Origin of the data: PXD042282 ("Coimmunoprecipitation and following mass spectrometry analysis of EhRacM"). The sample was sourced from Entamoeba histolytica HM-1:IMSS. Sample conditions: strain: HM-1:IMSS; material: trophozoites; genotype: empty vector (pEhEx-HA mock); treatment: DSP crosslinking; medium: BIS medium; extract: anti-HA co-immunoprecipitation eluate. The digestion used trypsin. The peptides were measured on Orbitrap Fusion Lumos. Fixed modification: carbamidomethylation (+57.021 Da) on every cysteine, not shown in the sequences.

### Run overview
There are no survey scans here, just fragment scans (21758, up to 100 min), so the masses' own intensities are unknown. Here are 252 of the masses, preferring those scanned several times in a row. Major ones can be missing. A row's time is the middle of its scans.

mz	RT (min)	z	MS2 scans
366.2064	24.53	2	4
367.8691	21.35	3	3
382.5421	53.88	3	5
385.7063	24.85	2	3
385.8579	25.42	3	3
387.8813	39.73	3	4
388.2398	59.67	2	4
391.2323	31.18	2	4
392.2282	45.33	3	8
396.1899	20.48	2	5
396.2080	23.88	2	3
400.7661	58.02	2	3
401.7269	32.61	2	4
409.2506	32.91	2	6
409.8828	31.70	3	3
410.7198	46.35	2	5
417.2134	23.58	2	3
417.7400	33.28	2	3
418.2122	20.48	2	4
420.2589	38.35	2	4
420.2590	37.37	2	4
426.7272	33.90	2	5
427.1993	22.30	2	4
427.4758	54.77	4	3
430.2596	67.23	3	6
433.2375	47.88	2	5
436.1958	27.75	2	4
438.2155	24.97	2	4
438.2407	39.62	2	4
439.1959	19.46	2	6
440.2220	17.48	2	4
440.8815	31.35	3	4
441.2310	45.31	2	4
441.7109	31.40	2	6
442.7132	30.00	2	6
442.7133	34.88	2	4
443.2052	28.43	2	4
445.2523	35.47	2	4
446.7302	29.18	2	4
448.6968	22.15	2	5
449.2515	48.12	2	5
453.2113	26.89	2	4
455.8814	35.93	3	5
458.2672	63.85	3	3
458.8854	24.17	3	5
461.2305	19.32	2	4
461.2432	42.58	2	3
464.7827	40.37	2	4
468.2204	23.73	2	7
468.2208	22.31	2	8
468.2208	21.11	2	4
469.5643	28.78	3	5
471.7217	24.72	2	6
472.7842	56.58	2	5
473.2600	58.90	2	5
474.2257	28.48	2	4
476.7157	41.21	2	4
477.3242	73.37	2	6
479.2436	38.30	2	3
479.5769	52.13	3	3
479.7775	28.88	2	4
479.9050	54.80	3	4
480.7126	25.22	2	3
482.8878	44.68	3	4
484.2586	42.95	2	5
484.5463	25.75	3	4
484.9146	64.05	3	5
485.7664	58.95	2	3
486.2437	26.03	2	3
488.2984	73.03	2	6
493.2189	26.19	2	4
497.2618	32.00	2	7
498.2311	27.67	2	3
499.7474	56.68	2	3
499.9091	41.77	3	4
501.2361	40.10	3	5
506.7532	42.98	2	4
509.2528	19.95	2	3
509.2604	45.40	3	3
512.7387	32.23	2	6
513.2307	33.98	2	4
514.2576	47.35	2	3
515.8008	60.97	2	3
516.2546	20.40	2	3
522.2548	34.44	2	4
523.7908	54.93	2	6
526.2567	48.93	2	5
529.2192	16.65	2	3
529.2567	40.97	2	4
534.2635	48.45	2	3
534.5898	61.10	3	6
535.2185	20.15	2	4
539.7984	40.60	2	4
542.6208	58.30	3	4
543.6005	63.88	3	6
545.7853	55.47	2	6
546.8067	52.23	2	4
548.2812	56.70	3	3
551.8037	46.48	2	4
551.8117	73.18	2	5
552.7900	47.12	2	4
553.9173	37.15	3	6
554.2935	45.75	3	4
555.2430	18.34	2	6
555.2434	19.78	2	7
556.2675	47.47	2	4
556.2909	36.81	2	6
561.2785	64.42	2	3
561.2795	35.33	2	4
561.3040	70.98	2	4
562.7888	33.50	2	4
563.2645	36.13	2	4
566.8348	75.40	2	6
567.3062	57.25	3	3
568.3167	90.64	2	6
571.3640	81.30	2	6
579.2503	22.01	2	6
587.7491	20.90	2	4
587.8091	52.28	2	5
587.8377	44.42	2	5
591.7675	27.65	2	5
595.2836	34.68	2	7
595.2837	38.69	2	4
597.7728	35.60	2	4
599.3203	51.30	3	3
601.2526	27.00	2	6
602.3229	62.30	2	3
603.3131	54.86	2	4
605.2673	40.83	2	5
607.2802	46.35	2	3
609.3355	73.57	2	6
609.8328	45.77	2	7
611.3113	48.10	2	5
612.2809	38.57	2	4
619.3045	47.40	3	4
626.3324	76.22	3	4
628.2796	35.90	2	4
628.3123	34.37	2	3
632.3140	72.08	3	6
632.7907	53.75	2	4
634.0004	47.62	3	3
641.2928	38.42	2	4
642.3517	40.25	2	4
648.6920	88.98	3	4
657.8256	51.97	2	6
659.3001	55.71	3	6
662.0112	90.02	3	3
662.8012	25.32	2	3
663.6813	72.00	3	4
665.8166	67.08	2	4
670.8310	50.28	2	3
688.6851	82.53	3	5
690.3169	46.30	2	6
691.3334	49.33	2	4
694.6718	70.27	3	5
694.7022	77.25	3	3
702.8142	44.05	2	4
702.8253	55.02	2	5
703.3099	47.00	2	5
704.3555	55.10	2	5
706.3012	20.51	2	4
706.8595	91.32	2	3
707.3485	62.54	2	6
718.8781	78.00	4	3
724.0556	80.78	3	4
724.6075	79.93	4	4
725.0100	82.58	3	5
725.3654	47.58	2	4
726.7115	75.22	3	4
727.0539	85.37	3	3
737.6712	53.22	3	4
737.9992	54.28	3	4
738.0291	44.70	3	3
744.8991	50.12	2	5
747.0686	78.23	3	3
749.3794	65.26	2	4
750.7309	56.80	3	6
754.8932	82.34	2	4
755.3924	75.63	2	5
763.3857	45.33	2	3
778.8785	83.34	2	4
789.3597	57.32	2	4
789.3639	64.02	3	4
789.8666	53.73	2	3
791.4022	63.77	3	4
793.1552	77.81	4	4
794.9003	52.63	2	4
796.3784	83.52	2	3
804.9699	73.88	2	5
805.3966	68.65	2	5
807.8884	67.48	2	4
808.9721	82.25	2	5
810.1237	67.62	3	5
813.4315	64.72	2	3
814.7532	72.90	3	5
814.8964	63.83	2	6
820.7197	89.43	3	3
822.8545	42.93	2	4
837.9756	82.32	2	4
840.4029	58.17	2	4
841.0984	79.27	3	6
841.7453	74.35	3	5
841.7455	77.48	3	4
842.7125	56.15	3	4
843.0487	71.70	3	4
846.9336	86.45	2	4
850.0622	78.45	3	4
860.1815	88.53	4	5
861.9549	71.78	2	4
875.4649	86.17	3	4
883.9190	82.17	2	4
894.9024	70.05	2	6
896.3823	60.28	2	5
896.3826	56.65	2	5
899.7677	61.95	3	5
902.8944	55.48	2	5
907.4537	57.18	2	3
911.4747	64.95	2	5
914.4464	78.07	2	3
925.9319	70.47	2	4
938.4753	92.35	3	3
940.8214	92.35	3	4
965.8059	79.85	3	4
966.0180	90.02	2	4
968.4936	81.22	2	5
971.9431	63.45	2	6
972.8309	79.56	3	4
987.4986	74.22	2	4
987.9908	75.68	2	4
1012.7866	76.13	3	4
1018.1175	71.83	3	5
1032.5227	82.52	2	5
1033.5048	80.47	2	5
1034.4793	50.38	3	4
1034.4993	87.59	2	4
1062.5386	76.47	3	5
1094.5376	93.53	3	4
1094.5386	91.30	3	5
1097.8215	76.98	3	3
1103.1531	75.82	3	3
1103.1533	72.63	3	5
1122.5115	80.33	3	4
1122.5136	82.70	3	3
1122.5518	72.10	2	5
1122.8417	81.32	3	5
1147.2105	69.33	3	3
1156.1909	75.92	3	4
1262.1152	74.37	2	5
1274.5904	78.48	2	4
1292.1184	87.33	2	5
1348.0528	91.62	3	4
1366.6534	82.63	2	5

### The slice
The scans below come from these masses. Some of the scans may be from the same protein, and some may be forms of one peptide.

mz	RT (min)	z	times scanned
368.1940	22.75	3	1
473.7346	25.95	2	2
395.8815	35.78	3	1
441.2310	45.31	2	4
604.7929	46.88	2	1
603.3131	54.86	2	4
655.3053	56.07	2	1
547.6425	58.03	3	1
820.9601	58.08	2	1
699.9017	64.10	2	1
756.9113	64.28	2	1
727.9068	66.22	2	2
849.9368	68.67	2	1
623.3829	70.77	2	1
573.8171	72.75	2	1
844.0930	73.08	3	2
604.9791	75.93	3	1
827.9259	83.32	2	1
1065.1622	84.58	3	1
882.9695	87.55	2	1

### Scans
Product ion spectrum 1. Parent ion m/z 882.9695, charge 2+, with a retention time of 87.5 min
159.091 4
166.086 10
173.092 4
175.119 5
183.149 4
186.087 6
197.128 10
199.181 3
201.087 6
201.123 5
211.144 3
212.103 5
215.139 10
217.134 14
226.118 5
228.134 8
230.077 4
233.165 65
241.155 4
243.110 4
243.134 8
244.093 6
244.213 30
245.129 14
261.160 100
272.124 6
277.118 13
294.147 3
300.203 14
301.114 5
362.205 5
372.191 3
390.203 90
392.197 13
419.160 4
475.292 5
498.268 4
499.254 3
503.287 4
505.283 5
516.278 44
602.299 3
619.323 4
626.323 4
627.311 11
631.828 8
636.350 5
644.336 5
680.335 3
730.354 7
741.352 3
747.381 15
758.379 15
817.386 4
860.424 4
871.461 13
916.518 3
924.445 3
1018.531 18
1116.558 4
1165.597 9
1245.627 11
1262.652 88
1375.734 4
Fragment assignments:
  516.278 y5
  644.336 y6
  758.379 y7
  871.461 y8
  1018.531 y9
  1165.597 y10
  1262.652 y11
  631.828 y11++
  1375.734 y12
  261.160 b2
  390.203 b3
  503.287 b4
  498.268 y5-H2O
  499.254 y5-NH3
  626.323 y6-H2O
  627.311 y6-NH3
  741.352 y7-NH3
  1245.627 y11-NH3
  372.191 b3-H2O
  233.165 a2
  362.205 a3
  475.292 a4
  183.149 internal IP-CO
  186.087 internal AN
  211.144 internal IP
  215.139 internal EI-CO
  217.134 internal PF-CO
  226.118 internal QP
  228.134 internal LN
  243.110 internal NQ
  243.134 internal EI
  245.129 internal PF
  277.118 internal FE
  392.197 internal PFF
  505.283 internal IPFF
  619.323 internal PFFLN
  747.381 internal PFFLNQ
Candidates: {"LFEIPFFLNQPSANK": "95%"}
From: Leucine-rich repeat containing protein (EHI_058070, B1N484)

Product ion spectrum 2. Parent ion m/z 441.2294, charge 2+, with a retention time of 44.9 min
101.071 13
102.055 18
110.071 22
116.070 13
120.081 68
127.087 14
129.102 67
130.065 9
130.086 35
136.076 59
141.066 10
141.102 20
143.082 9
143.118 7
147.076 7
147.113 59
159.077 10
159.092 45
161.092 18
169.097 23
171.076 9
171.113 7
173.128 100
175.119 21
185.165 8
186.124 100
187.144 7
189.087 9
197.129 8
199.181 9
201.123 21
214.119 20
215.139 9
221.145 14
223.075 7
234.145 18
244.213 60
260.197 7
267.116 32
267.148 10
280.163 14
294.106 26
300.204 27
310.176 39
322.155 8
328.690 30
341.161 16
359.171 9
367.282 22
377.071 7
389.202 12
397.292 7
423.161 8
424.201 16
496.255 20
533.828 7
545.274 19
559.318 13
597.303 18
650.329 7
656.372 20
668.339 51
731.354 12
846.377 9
Fragment assignments:
  147.113 y1
  310.176 y2
  496.255 y3
  597.303 y4
  668.339 y5
  214.119 b2
  129.102 y1-H2O
  130.086 y1-NH3
  650.329 y5-H2O
  267.148 b3-H2O
  186.124 a2
  341.161 internal ATW-H2O
  359.171 internal ATW
  136.076 Imm-Y
  159.092 Imm-W
Candidates: {"NVATWYK": "99%"}
From: GTP-binding nuclear protein (EHI_148190, C4LSY9)

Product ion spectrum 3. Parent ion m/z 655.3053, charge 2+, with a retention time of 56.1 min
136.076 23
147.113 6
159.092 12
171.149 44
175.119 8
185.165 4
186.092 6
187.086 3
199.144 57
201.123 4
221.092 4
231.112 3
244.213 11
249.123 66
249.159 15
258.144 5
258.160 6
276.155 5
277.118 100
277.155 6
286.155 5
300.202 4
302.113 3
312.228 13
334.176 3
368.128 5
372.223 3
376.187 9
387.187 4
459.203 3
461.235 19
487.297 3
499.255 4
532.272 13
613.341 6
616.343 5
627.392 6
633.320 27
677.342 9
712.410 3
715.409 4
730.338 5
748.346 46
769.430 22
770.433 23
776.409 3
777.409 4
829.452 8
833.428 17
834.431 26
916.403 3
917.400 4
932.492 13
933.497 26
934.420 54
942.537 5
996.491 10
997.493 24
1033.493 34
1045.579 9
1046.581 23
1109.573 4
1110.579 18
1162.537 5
Fragment assignments:
  147.113 y1
  276.155 y2
  461.235 y4
  532.272 y5
  633.320 y6
  748.346 y7
  934.420 y8
  1033.493 y9
  1162.537 y10
  277.118 b2
  376.187 b3
  258.144 y2-H2O
  387.187 y3-NH3
  730.338 y7-H2O
  917.400 y8-NH3
  459.203 y8-NH3++
  249.123 a2
  258.160 internal VW-CO
  286.155 internal VW
  302.113 internal WD
  159.092 Imm-W
Candidates: {"FEVWDTAGQEK": "99%"}
From: GTP-binding nuclear protein (EHI_148190, C4LSY9)
Probably co-isolated: VVLYGVNQM[Oxidation]LR, 2+, precursor 654.36. Ions: y1 175.119, b2 199.144, b3 312.228, y5 677.342, y6 776.409, y7 833.428, y8 996.491, y9 1109.573

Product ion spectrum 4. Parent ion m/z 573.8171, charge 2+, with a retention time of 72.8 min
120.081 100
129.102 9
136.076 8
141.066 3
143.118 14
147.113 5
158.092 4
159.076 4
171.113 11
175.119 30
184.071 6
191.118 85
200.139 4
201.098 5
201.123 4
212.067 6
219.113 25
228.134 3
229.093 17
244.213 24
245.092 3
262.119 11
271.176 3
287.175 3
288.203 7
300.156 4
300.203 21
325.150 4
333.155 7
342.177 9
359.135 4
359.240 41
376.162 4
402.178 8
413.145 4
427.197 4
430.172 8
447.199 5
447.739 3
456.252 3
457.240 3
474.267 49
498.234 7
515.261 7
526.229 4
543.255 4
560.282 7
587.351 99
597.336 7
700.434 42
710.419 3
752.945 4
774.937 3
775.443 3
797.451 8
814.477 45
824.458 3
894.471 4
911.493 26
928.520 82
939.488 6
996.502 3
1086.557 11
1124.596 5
Fragment assignments:
  175.119 y1
  288.203 y2
  359.240 y3
  474.267 y4
  587.351 y5
  700.434 y6
  814.477 y7
  928.520 y8
  219.113 b2
  333.155 b3
  447.199 b4
  560.282 b5
  158.092 y1-NH3
  271.176 y2-NH3
  456.252 y4-H2O
  457.240 y4-NH3
  797.451 y7-NH3
  911.493 y8-NH3
  430.172 b4-NH3
  543.255 b5-NH3
  191.118 a2
  200.139 internal NL-CO
  201.098 internal NN-CO
  228.134 internal NL
  229.093 internal NN
  262.119 internal FN
  300.156 internal LDA
  342.177 internal NNL
  376.162 internal FNN
  120.081 Imm-F
Candidates: {"AFNNLLDAIR": "99%"}
From: Amino acid transporter, putative (EHI_185430, C4M8D5)

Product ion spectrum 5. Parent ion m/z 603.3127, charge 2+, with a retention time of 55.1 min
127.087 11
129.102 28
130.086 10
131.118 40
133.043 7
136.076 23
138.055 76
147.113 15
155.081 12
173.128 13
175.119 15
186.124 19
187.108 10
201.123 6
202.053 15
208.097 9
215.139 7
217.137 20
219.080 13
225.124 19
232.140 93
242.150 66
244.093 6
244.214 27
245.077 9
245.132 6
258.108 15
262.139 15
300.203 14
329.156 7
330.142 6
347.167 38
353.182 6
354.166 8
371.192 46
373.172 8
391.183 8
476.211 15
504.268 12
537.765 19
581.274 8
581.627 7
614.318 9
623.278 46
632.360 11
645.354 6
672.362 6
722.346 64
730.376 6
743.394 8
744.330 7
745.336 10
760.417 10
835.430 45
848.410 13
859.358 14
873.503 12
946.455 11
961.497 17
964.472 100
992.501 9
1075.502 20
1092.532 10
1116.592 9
Fragment assignments:
  147.113 y1
  262.139 y2
  645.354 y6
  992.501 y9
  129.102 y1-H2O
  130.086 y1-NH3
  186.124 a2
Candidates: {"NVEAFGVINDK": "75%", "LQEEVNKMSK": "10%"}
From: Chorein N-terminal domain-containing protein (EHI_013860, C4LXM9), if the peptide is right
Probably co-isolated: AM[Oxidation]EDVQNEIQKIEDK, 3+, precursor 602.62. Ions: b2 219.080, y3 391.183, y4 504.268, y5 632.360, y6 760.417, y7 873.503, y9 1116.592

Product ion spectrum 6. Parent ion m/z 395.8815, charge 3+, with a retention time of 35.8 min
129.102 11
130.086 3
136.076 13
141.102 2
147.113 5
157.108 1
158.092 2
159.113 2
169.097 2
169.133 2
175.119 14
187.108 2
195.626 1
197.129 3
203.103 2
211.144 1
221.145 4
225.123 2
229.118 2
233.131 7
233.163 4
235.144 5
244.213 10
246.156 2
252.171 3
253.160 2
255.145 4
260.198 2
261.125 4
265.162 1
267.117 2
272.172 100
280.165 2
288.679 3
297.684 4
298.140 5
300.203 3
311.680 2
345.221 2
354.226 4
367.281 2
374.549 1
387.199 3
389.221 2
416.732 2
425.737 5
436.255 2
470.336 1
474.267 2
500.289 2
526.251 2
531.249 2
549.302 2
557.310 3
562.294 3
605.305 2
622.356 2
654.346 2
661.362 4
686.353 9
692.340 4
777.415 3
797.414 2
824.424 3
Fragment assignments:
  175.119 y1
  272.172 y2
  387.199 y3
  797.414 y7
  261.125 b2
  389.221 b3
  557.310 b5
  686.353 b6
  157.108 y1-H2O
  158.092 y1-NH3
  255.145 y2-NH3
  197.129 b2-CH4SO
  622.356 b6-CH4SO
  233.131 a2
  374.549 p-CH4SO+++
  141.102 internal PA-CO
  169.097 internal PA
  229.118 internal ID
  298.140 internal PAE
  526.251 internal PAEID
Candidates: {"M[Oxidation]LKPAEIDPR": "99%"}
From: GTP-binding nuclear protein (EHI_148190, C4LSY9)

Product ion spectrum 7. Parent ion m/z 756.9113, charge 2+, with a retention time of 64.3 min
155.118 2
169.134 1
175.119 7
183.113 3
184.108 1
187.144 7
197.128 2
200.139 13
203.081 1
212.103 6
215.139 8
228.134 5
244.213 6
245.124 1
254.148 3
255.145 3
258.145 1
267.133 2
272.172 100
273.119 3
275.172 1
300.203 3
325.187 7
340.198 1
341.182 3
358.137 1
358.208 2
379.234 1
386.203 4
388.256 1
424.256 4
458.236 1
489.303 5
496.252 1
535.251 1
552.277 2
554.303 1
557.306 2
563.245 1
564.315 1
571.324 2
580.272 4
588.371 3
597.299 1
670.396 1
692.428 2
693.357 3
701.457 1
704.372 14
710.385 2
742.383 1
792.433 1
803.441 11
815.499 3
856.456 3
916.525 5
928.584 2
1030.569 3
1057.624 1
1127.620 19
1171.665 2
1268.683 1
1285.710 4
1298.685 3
Fragment assignments:
  175.119 y1
  272.172 y2
  458.236 y4
  557.306 y5
  704.372 y6
  803.441 y7
  916.525 y8
  1030.569 y9
  1127.620 y10
  564.315 y10++
  1298.685 y12
  215.139 b2
  386.203 b4
  597.299 b6
  710.385 b7
  255.145 y2-NH3
  197.128 b2-H2O
  254.148 b3-H2O
  580.272 b6-NH3
  693.357 b7-NH3
  187.144 a2
  358.208 a4
  184.108 internal NP-CO
  200.139 internal NL-CO
  212.103 internal NP
  228.134 internal NL
  273.119 internal TGN
  325.187 internal PNL
  424.256 internal PNLV
  571.324 internal PNLVF
  670.396 internal PNLVFV
Candidates: {"LTGNPNLVFVADPR": "99%"}
From: GTP-binding nuclear protein (EHI_148190, C4LSY9)

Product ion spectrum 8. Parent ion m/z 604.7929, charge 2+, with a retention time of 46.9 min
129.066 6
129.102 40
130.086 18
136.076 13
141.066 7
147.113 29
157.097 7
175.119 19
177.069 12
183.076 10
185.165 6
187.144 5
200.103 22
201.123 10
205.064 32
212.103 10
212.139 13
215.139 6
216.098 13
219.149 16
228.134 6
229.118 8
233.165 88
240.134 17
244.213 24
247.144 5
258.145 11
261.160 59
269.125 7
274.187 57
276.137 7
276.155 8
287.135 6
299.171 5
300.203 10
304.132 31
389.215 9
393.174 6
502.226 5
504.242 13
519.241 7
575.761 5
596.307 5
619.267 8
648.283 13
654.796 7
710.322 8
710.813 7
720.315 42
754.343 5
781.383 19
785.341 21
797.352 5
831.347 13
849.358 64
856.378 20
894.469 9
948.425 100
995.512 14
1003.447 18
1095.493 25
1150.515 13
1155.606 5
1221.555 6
Fragment assignments:
  175.119 y1
  274.187 y2
  389.215 y3
  504.242 y4
  619.267 y5
  720.315 y6
  849.358 y7
  948.425 y8
  1095.493 y9
  261.160 b2
  831.347 y7-H2O
  233.165 a2
  201.123 internal VE-CO
  219.149 internal FV-CO
  229.118 internal VE
  247.144 internal FV
Candidates: {"IFVETDDDVR": "99%"}
From: uridine/cytidine kinase (EHI_196580, C4MAI6)
Probably co-isolated: M[Oxidation]GVAQSAFFAHENEEK, 3+, precursor 604.27. Ions: y1 147.113, b2 205.064, y2 276.155, b3 304.132, y4 519.241, y5 648.283, y6 785.341, y7 856.378, y8 1003.447, y9 1150.515, y10 1221.555

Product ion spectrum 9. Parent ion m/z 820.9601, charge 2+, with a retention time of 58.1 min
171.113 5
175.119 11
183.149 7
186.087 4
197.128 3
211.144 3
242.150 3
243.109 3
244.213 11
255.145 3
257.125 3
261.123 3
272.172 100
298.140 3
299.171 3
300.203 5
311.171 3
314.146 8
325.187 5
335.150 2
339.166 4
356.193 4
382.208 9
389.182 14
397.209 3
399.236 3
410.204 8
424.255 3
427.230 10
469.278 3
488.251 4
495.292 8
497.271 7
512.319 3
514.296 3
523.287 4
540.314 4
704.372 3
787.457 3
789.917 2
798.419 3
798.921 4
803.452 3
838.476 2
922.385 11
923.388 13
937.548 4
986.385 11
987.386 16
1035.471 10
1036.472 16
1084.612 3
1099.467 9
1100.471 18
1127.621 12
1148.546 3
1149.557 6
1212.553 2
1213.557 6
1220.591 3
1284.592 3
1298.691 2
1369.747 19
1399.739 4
Against scan 7, the neutral mass is about 128.10 Da heavier. Recurring here: scan 7's y1, y2, y6, y7, y10 and y12. Moved by the same mass: that scan's b4 to 514.296 (b5 here), b7 to 838.476 (b8 here).
Fragment assignments:
  175.119 y1
  272.172 y2
  704.372 y6
  803.452 y7
  1127.621 y10
  1298.691 y12
  1399.739 y13
  514.296 b5
  838.476 b8
  937.548 b9
  469.278 b9++
  1084.612 b10
  1369.747 b13
  255.145 y2-NH3
  497.271 b5-NH3
  325.187 internal PNL
  424.255 internal PNLV
Candidates: {"KLTGNPNLVFVADPR": "99%"}
From: GTP-binding nuclear protein (EHI_148190, C4LSY9)
Probably co-isolated: LGANAILGCSM[Oxidation]SICR, 2+, precursor 819.89. Ions: b2 171.113, b3 242.150, y2 335.150, b4 356.193, b5 427.230, b6 540.314, y8 986.385, y9 1099.467, y10 1212.553

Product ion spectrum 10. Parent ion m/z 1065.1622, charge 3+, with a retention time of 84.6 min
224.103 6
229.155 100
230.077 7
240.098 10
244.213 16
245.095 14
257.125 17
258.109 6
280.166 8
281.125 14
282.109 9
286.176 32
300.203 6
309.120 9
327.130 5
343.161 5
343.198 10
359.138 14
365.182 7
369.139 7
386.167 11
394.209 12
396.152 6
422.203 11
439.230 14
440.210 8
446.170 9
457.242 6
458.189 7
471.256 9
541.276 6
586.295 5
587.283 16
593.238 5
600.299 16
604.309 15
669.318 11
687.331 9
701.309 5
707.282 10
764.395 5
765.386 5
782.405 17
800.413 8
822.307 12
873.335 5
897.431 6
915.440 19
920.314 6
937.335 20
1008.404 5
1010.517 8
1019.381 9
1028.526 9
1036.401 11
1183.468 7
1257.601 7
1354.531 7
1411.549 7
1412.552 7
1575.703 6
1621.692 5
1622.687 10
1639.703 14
Fragment assignments:
  229.155 y2
  286.176 y3
  457.242 y5
  604.309 y6
  1639.703 y15
  343.198 b3
  471.256 b4
  600.299 b5
  687.331 b6
  800.413 b7
  915.440 b8
  1028.526 b9
  1257.601 b11
  440.210 y5-NH3
  587.283 y6-NH3
  1575.703 y15-CH4SO
  1621.692 y15-H2O
  1622.687 y15-NH3
  669.318 b6-H2O
  782.405 b7-H2O
  897.431 b8-H2O
  1010.517 b9-H2O
  230.077 internal ND
  240.098 internal QE-H2O
  245.095 internal PM[Oxidation]
  257.125 internal QQ
  258.109 internal QE
  327.130 internal NDP
  343.161 internal DIN
  359.138 internal PM[Oxidation]N
  386.167 internal QQE
  446.170 internal PM[Oxidation]NS
  458.189 internal DIND
  593.238 internal PM[Oxidation]NSF
  707.282 internal PM[Oxidation]NSFN
Candidates: {"TIQQESIDINDPSIPM[Oxidation]NSFNDDVFGNGPI": "90%"}
From: GTP-binding nuclear protein (EHI_148190, C4LSY9)

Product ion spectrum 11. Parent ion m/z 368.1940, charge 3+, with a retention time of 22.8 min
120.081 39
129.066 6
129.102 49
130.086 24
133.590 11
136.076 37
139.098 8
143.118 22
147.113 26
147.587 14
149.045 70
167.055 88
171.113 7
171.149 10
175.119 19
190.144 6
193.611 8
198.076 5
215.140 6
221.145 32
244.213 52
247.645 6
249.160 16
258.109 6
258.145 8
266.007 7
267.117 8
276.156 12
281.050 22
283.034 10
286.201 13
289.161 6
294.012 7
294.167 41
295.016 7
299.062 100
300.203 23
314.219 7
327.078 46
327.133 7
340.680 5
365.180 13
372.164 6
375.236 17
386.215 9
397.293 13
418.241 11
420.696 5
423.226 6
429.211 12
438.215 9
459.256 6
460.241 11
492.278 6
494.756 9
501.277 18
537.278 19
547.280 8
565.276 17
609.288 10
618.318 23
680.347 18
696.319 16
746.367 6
Fragment assignments:
  147.113 y1
  276.156 y2
  423.226 y3
  609.288 y5
  696.319 y6
  294.167 b2
  147.587 b2++
  247.645 b4++
  680.347 b6
  340.680 b6++
  129.102 y1-H2O
  130.086 y1-NH3
  258.145 y2-H2O
  120.081 Imm-F
Candidates: {"RHLSGEFEK": "99%"}
From: GTP-binding nuclear protein (EHI_148190, C4LSY9)

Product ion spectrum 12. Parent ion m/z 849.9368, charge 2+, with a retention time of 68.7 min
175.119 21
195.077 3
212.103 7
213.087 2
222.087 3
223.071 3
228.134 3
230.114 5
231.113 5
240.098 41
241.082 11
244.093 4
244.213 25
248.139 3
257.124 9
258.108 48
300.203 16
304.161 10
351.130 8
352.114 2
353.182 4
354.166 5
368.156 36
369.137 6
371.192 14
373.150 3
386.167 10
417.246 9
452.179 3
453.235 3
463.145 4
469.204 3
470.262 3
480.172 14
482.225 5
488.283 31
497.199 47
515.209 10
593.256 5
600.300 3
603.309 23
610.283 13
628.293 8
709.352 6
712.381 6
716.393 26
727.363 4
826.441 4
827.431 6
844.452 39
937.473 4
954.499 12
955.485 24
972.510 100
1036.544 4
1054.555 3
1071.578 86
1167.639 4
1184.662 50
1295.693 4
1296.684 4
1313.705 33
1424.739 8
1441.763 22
Fragment assignments:
  175.119 y1
  304.161 y2
  417.246 y3
  488.283 y4
  603.309 y5
  716.393 y6
  844.452 y7
  972.510 y8
  1071.578 y9
  1184.662 y10
  1313.705 y11
  1441.763 y12
  258.108 b2
  386.167 b3
  515.209 b4
  628.293 b5
  727.363 b6
  826.441 y7-H2O
  827.431 y7-NH3
  954.499 y8-H2O
  955.485 y8-NH3
  1054.555 y9-NH3
  1167.639 y10-NH3
  1295.693 y11-H2O
  1296.684 y11-NH3
  1424.739 y12-NH3
  712.381 y12-H2O++
  240.098 b2-H2O
  241.082 b2-NH3
  368.156 b3-H2O
  369.137 b3-NH3
  497.199 b4-H2O
  610.283 b5-H2O
  709.352 b6-H2O
  230.114 a2
  600.300 a5
  228.134 internal VQ
  257.124 internal QQ
  353.182 internal QEL-H2O
  371.192 internal QEL
  470.262 internal QELV
Candidates: {"EQQELVQQLDALER": "99%"}
From: Amino acid transporter, putative (EHI_185430, C4M8D5)

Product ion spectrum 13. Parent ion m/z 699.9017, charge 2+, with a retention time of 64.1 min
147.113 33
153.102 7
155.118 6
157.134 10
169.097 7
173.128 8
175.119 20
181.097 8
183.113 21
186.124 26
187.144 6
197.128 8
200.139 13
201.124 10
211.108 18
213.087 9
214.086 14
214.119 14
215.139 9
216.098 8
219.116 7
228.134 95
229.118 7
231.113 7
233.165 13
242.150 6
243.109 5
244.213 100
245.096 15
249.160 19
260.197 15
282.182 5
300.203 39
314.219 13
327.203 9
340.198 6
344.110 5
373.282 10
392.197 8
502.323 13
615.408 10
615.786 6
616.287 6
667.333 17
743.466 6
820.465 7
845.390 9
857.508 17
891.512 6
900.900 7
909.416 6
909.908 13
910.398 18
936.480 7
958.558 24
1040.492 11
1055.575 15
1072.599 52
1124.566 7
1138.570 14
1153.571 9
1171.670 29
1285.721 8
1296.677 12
Fragment assignments:
  147.113 y1
  260.197 y2
  373.282 y3
  502.323 y4
  615.408 y5
  743.466 y6
  857.508 y7
  958.558 y8
  1072.599 y9
  1171.670 y10
  1285.721 y11
  228.134 b2
  327.203 b3
  1055.575 y9-NH3
  211.108 b2-NH3
  200.139 a2
Candidates: {"INVNTNQLEILK": "99%"}
From: Chorein N-terminal domain-containing protein (EHI_013860, C4LXM9)

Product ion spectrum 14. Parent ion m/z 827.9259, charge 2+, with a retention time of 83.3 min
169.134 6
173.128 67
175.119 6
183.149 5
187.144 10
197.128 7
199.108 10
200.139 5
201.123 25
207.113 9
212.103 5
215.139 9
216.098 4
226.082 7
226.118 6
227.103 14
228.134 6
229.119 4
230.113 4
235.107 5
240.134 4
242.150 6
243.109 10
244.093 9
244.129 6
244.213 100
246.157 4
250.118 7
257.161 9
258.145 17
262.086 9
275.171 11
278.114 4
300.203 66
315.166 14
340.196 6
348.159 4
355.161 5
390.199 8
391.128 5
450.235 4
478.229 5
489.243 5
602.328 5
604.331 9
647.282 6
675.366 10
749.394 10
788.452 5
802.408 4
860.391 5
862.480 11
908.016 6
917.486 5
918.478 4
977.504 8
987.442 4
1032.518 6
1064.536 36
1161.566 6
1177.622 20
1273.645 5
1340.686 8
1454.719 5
Fragment assignments:
  175.119 y1
  246.157 y2
  489.243 y4
  602.328 y5
  749.394 y6
  862.480 y7
  977.504 y8
  1064.536 y9
  1177.622 y10
  1340.686 y11
  1454.719 y12
  201.123 b2
  315.166 b3
  478.229 b4
  173.128 a2
  450.235 a4
Candidates: {"SLNYLSDLFINEAR": "99%"}
From: Leucine-rich repeat containing protein (EHI_058070, B1N484)

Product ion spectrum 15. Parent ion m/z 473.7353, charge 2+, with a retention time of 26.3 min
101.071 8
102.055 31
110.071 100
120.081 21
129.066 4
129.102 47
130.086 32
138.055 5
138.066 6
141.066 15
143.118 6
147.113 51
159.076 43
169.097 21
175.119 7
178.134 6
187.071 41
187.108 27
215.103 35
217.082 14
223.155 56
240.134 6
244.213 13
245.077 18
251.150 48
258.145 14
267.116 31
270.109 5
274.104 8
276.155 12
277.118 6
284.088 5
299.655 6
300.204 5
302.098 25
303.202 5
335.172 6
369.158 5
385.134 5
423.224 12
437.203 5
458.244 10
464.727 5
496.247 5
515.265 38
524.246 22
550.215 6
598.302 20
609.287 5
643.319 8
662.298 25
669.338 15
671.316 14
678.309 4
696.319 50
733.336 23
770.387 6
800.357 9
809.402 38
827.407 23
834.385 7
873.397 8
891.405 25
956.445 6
Compared with scan 11, the neutral mass is about 156.10 Da lighter. Shared peaks include that scan's y1, y2, y3, y5 and y6. Moved by the same mass: that scan's b6 to 524.246 (b5 here).
Fragment assignments:
  147.113 y1
  276.155 y2
  423.224 y3
  609.287 y5
  696.319 y6
  809.402 y7
  251.150 b2
  524.246 b5
  671.316 b6
  800.357 b7
  129.102 y1-H2O
  130.086 y1-NH3
  258.145 y2-H2O
  678.309 y6-H2O
  223.155 a2
  496.247 a5
  643.319 a6
  464.727 p-H2O++
  159.076 internal GE-CO
  187.071 internal GE
  274.104 internal SGE
  277.118 internal EF
  102.055 Imm-E
  110.071 Imm-H
  120.081 Imm-F
Candidates: {"HLSGEFEK": "99%"}
From: GTP-binding nuclear protein (EHI_148190, C4LSY9)

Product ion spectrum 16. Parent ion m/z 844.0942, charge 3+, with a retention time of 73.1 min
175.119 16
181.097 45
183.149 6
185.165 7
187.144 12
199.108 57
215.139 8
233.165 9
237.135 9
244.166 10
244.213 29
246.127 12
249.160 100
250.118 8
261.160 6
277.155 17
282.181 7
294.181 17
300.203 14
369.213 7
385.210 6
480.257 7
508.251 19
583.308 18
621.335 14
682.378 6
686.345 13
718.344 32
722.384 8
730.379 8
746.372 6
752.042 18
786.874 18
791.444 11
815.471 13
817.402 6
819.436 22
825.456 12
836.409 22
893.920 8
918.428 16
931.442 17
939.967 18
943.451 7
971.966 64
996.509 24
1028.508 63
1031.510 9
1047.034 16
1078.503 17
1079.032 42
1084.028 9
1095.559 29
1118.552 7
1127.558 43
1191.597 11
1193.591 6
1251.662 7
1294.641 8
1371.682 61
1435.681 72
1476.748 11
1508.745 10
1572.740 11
Fragment assignments:
  175.119 y1
  817.402 y7
  931.442 y8
  1078.503 y9
  1191.597 y10
  1435.681 y12
  718.344 y12++
  1572.740 y13
  786.874 y13++
  836.409 y14++
  893.920 y15++
  943.451 y16++
  971.966 y17++
  1028.508 y18++
  1079.032 y19++
  1127.558 y20++
  752.042 y20+++
  277.155 b2
  1371.682 y12-CH4SO
  686.345 y12-CH4SO++
  1508.745 y13-CH4SO
  939.967 y17-CH4SO++
  996.509 y18-CH4SO++
  1047.034 y19-CH4SO++
  1095.559 y20-CH4SO++
  1118.552 y20-H2O++
  249.160 a2
  181.097 internal PT-H2O
  187.144 internal TI-CO
  199.108 internal PT
  215.139 internal TI
  233.165 internal LF-CO
  237.135 internal VH
  261.160 internal LF
  369.213 internal PTIG
  385.210 internal IGVD
  583.308 internal PTIGVD
Candidates: {"YIPTIGVDVHPM[Oxidation]LFNTNCGPIR": "99%"}
From: GTP-binding nuclear protein (EHI_148190, C4LSY9)

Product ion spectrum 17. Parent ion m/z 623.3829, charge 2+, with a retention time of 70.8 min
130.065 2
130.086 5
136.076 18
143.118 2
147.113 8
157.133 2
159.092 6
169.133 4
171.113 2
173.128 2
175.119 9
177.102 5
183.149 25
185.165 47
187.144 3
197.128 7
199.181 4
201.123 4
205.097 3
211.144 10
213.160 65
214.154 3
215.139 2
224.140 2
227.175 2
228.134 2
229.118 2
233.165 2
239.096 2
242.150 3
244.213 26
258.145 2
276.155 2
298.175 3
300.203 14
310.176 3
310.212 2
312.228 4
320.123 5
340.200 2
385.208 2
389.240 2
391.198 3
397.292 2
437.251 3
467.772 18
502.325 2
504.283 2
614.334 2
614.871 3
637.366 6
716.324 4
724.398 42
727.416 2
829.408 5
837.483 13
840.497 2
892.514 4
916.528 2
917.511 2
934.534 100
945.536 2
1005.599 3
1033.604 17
Fragment assignments:
  175.119 y1
  437.251 y3
  637.366 y5
  724.398 y6
  837.483 y7
  934.534 y8
  467.772 y8++
  1033.604 y9
  213.160 b2
  312.228 b3
  916.528 y8-H2O
  917.511 y8-NH3
  185.165 a2
  614.871 p-NH3++
  169.133 internal VP-CO
  173.128 internal IS-CO
  183.149 internal PI-CO
  197.128 internal VP
  201.123 internal IS
  211.144 internal PI
  298.175 internal PIS
  310.212 internal IVP
  385.208 internal PISS
  136.076 Imm-Y
Candidates: {"VIVPISSIVYR": "99%"}
From: Chorein N-terminal domain-containing protein (EHI_013860, C4LXM9)

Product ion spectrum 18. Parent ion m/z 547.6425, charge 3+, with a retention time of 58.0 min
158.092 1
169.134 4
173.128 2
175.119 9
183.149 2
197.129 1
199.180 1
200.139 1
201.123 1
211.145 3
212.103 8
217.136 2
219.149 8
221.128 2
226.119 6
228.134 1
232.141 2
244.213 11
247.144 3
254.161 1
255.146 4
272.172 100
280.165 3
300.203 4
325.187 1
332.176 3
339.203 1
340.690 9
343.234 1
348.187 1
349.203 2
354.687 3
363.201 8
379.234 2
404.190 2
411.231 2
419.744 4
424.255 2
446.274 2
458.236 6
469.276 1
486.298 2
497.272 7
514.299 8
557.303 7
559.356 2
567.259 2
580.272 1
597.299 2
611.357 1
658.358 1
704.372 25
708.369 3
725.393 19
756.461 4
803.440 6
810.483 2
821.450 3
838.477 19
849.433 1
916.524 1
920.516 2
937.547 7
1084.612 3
The same neutral mass as scan 9, in a different charge state and at about the same time. The peaks in common include scan 9's b8, b9, b9++, b10, y1, y2, y6 and y7.
Fragment assignments:
  175.119 y1
  272.172 y2
  458.236 y4
  557.303 y5
  704.372 y6
  803.440 y7
  916.524 y8
  343.234 b3
  514.299 b5
  611.357 b6
  725.393 b7
  363.201 b7++
  838.477 b8
  419.744 b8++
  937.547 b9
  469.276 b9++
  1084.612 b10
  158.092 y1-NH3
  254.161 y2-H2O
  255.146 y2-NH3
  497.272 b5-NH3
  708.369 b7-NH3
  354.687 b7-NH3++
  821.450 b8-NH3
  411.231 b8-NH3++
  920.516 b9-NH3
  810.483 a8
  200.139 internal NL-CO
  212.103 internal NP
  219.149 internal VF-CO
  228.134 internal NL
  247.144 internal VF
  325.187 internal PNL
  424.255 internal PNLV
Candidates: {"KLTGNPNLVFVADPR": "99%"}
From: GTP-binding nuclear protein (EHI_148190, C4LSY9)

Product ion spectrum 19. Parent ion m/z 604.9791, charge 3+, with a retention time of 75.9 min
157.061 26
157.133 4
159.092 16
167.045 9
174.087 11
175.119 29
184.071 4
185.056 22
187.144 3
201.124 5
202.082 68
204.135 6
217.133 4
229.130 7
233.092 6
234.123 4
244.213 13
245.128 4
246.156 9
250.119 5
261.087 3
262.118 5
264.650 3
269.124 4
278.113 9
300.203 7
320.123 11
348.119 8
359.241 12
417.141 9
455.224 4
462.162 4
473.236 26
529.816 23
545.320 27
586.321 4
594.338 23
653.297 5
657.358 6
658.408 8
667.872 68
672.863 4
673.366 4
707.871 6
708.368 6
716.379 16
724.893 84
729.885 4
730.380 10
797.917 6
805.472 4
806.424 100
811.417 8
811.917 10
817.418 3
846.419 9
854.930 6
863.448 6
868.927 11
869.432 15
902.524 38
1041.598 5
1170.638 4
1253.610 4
Fragment assignments:
  175.119 y1
  246.156 y2
  359.241 y3
  545.320 y4
  658.408 y5
  805.472 y6
  902.524 y7
  529.816 y8++
  594.338 y9++
  667.872 y10++
  724.893 y11++
  806.424 y12++
  863.448 y13++
  202.082 b2
  229.130 y2-NH3
  264.650 y4-NH3++
  1041.598 y8-NH3
  1170.638 y9-NH3
  716.379 y11-NH3++
  797.917 y12-NH3++
  854.930 y13-NH3++
  184.071 b2-H2O
  185.056 b2-NH3
  348.119 b3-NH3
  462.162 b4-NH3
  174.087 a2
  217.133 internal PF-CO
  234.123 internal NF-CO
  245.128 internal PF
  250.119 internal NY-CO
  262.118 internal NF
  278.113 internal NY
  159.092 Imm-W
Candidates: {"SNYNFERPFLWIAR": "99%"}
From: GTP-binding nuclear protein (EHI_148190, C4LSY9)

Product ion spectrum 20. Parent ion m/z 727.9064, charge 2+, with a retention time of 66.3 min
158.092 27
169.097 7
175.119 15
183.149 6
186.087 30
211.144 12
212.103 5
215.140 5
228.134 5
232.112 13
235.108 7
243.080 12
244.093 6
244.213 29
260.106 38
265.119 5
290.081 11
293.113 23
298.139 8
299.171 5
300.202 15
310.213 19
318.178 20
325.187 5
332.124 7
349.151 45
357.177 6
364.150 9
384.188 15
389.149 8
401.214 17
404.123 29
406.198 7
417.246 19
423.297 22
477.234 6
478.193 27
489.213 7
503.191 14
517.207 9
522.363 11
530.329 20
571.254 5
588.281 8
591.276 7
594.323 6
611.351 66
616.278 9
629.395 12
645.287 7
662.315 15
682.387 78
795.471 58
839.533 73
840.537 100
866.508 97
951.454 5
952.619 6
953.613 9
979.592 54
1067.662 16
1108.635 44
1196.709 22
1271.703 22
Fragment assignments:
  318.178 y3
  417.246 y4
  530.329 y5
  629.395 y6
  839.533 y8
  952.619 y9
  260.106 b2
  389.149 b3
  503.191 b4
  616.278 b5
  232.112 a2
  588.281 a5
Candidates: {"VCENIPIVLVGNK": "99%"}
From: GTP-binding nuclear protein (EHI_148190, C4LSY9)

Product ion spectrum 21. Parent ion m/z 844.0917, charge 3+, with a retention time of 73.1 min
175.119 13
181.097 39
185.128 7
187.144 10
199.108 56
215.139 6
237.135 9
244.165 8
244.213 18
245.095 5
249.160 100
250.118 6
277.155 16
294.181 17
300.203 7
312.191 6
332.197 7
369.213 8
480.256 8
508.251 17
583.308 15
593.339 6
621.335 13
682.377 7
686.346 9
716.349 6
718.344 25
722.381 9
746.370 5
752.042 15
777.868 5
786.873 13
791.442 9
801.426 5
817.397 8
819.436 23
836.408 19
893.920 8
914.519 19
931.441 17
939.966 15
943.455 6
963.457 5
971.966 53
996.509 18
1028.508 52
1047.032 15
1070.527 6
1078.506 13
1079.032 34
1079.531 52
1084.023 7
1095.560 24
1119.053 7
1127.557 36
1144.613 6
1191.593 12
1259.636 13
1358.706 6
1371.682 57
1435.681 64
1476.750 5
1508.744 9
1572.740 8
Same precursor as scan 16 and at about the same time. Recurring here: that scan's y14++, y15++, y16++, y17++, y18++, y19++, y20++ and y20+++.
Fragment assignments:
  175.119 y1
  716.349 y6
  817.397 y7
  931.441 y8
  1078.506 y9
  1191.593 y10
  1435.681 y12
  718.344 y12++
  1572.740 y13
  786.873 y13++
  836.408 y14++
  893.920 y15++
  943.455 y16++
  971.966 y17++
  1028.508 y18++
  1079.032 y19++
  1127.557 y20++
  752.042 y20+++
  277.155 b2
  1371.682 y12-CH4SO
  686.346 y12-CH4SO++
  1508.744 y13-CH4SO
  777.868 y13-H2O++
  939.966 y17-CH4SO++
  963.457 y17-NH3++
  996.509 y18-CH4SO++
  1047.032 y19-CH4SO++
  1070.527 y19-NH3++
  1095.560 y20-CH4SO++
  1119.053 y20-NH3++
  249.160 a2
  181.097 internal PT-H2O
  187.144 internal TI-CO
  199.108 internal PT
  215.139 internal TI
  237.135 internal VH
  245.095 internal PM[Oxidation]
  294.181 internal IPT-H2O
  312.191 internal IPT
  369.213 internal PTIG
  583.308 internal PTIGVD
  1079.531 y19++ isotope
Candidates: {"YIPTIGVDVHPM[Oxidation]LFNTNCGPIR": "99%"}
From: GTP-binding nuclear protein (EHI_148190, C4LSY9)

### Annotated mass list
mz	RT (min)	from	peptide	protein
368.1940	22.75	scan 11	RHLSGEFEK	GTP-binding nuclear protein (C4LSY9)
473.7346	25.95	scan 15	HLSGEFEK	GTP-binding nuclear protein (C4LSY9)
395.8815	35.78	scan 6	M[Oxidation]LKPAEIDPR	GTP-binding nuclear protein (C4LSY9)
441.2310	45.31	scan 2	NVATWYK	GTP-binding nuclear protein (C4LSY9)
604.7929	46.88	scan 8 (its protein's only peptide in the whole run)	IFVETDDDVR	uridine/cytidine kinase (C4MAI6) (rests on one peptide)
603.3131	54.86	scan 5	NVEAFGVINDK (uncertain)	Chorein N-terminal domain-containing protein (C4LXM9), if the peptide is right
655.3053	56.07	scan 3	FEVWDTAGQEK	GTP-binding nuclear protein (C4LSY9)
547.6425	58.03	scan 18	KLTGNPNLVFVADPR	GTP-binding nuclear protein (C4LSY9)
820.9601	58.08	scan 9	KLTGNPNLVFVADPR	GTP-binding nuclear protein (C4LSY9)
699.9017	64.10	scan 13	INVNTNQLEILK	Chorein N-terminal domain-containing protein (C4LXM9)
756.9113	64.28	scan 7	LTGNPNLVFVADPR	GTP-binding nuclear protein (C4LSY9)
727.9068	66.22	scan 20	VCENIPIVLVGNK	GTP-binding nuclear protein (C4LSY9)
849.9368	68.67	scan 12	EQQELVQQLDALER	Amino acid transporter, putative (C4M8D5)
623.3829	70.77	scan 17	VIVPISSIVYR	Chorein N-terminal domain-containing protein (C4LXM9)
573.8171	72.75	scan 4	AFNNLLDAIR	Amino acid transporter, putative (C4M8D5)
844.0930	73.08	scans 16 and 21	YIPTIGVDVHPM[Oxidation]LFNTNCGPIR	GTP-binding nuclear protein (C4LSY9)
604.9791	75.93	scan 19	SNYNFERPFLWIAR	GTP-binding nuclear protein (C4LSY9)
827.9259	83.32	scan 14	SLNYLSDLFINEAR	Leucine-rich repeat containing protein (B1N484)
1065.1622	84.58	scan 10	TIQQESIDINDPSIPM[Oxidation]NSFNDDVFGNGPI	GTP-binding nuclear protein (C4LSY9)
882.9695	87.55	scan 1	LFEIPFFLNQPSANK	Leucine-rich repeat containing protein (B1N484)

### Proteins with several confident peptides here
- Scans 1 and 14: 2 peptides of Leucine-rich repeat containing protein (EHI_058070, B1N484). These scans cover residues 86-100 and 288-301 of its 350 residues.
- Scans 2, 3, 6, 7, 9, 10, 11, 15, 16, 18, 19, 20 and 21: 11 peptides of GTP-binding nuclear protein (EHI_148190, C4LSY9). These scans cover residues 28-36, 38-70, 99-105, 110-122 and 152-219 of its 219 residues.
- Scans 4 and 12: 2 peptides of Amino acid transporter, putative (EHI_185430, C4M8D5). These scans cover residues 81-90 and 163-176 of its 686 residues.
- Scans 13 and 17: 2 peptides of Chorein N-terminal domain-containing protein (EHI_013860, C4LXM9). These scans cover residues 364-375 and 609-619 of its 874 residues. Scan 5 may belong here too.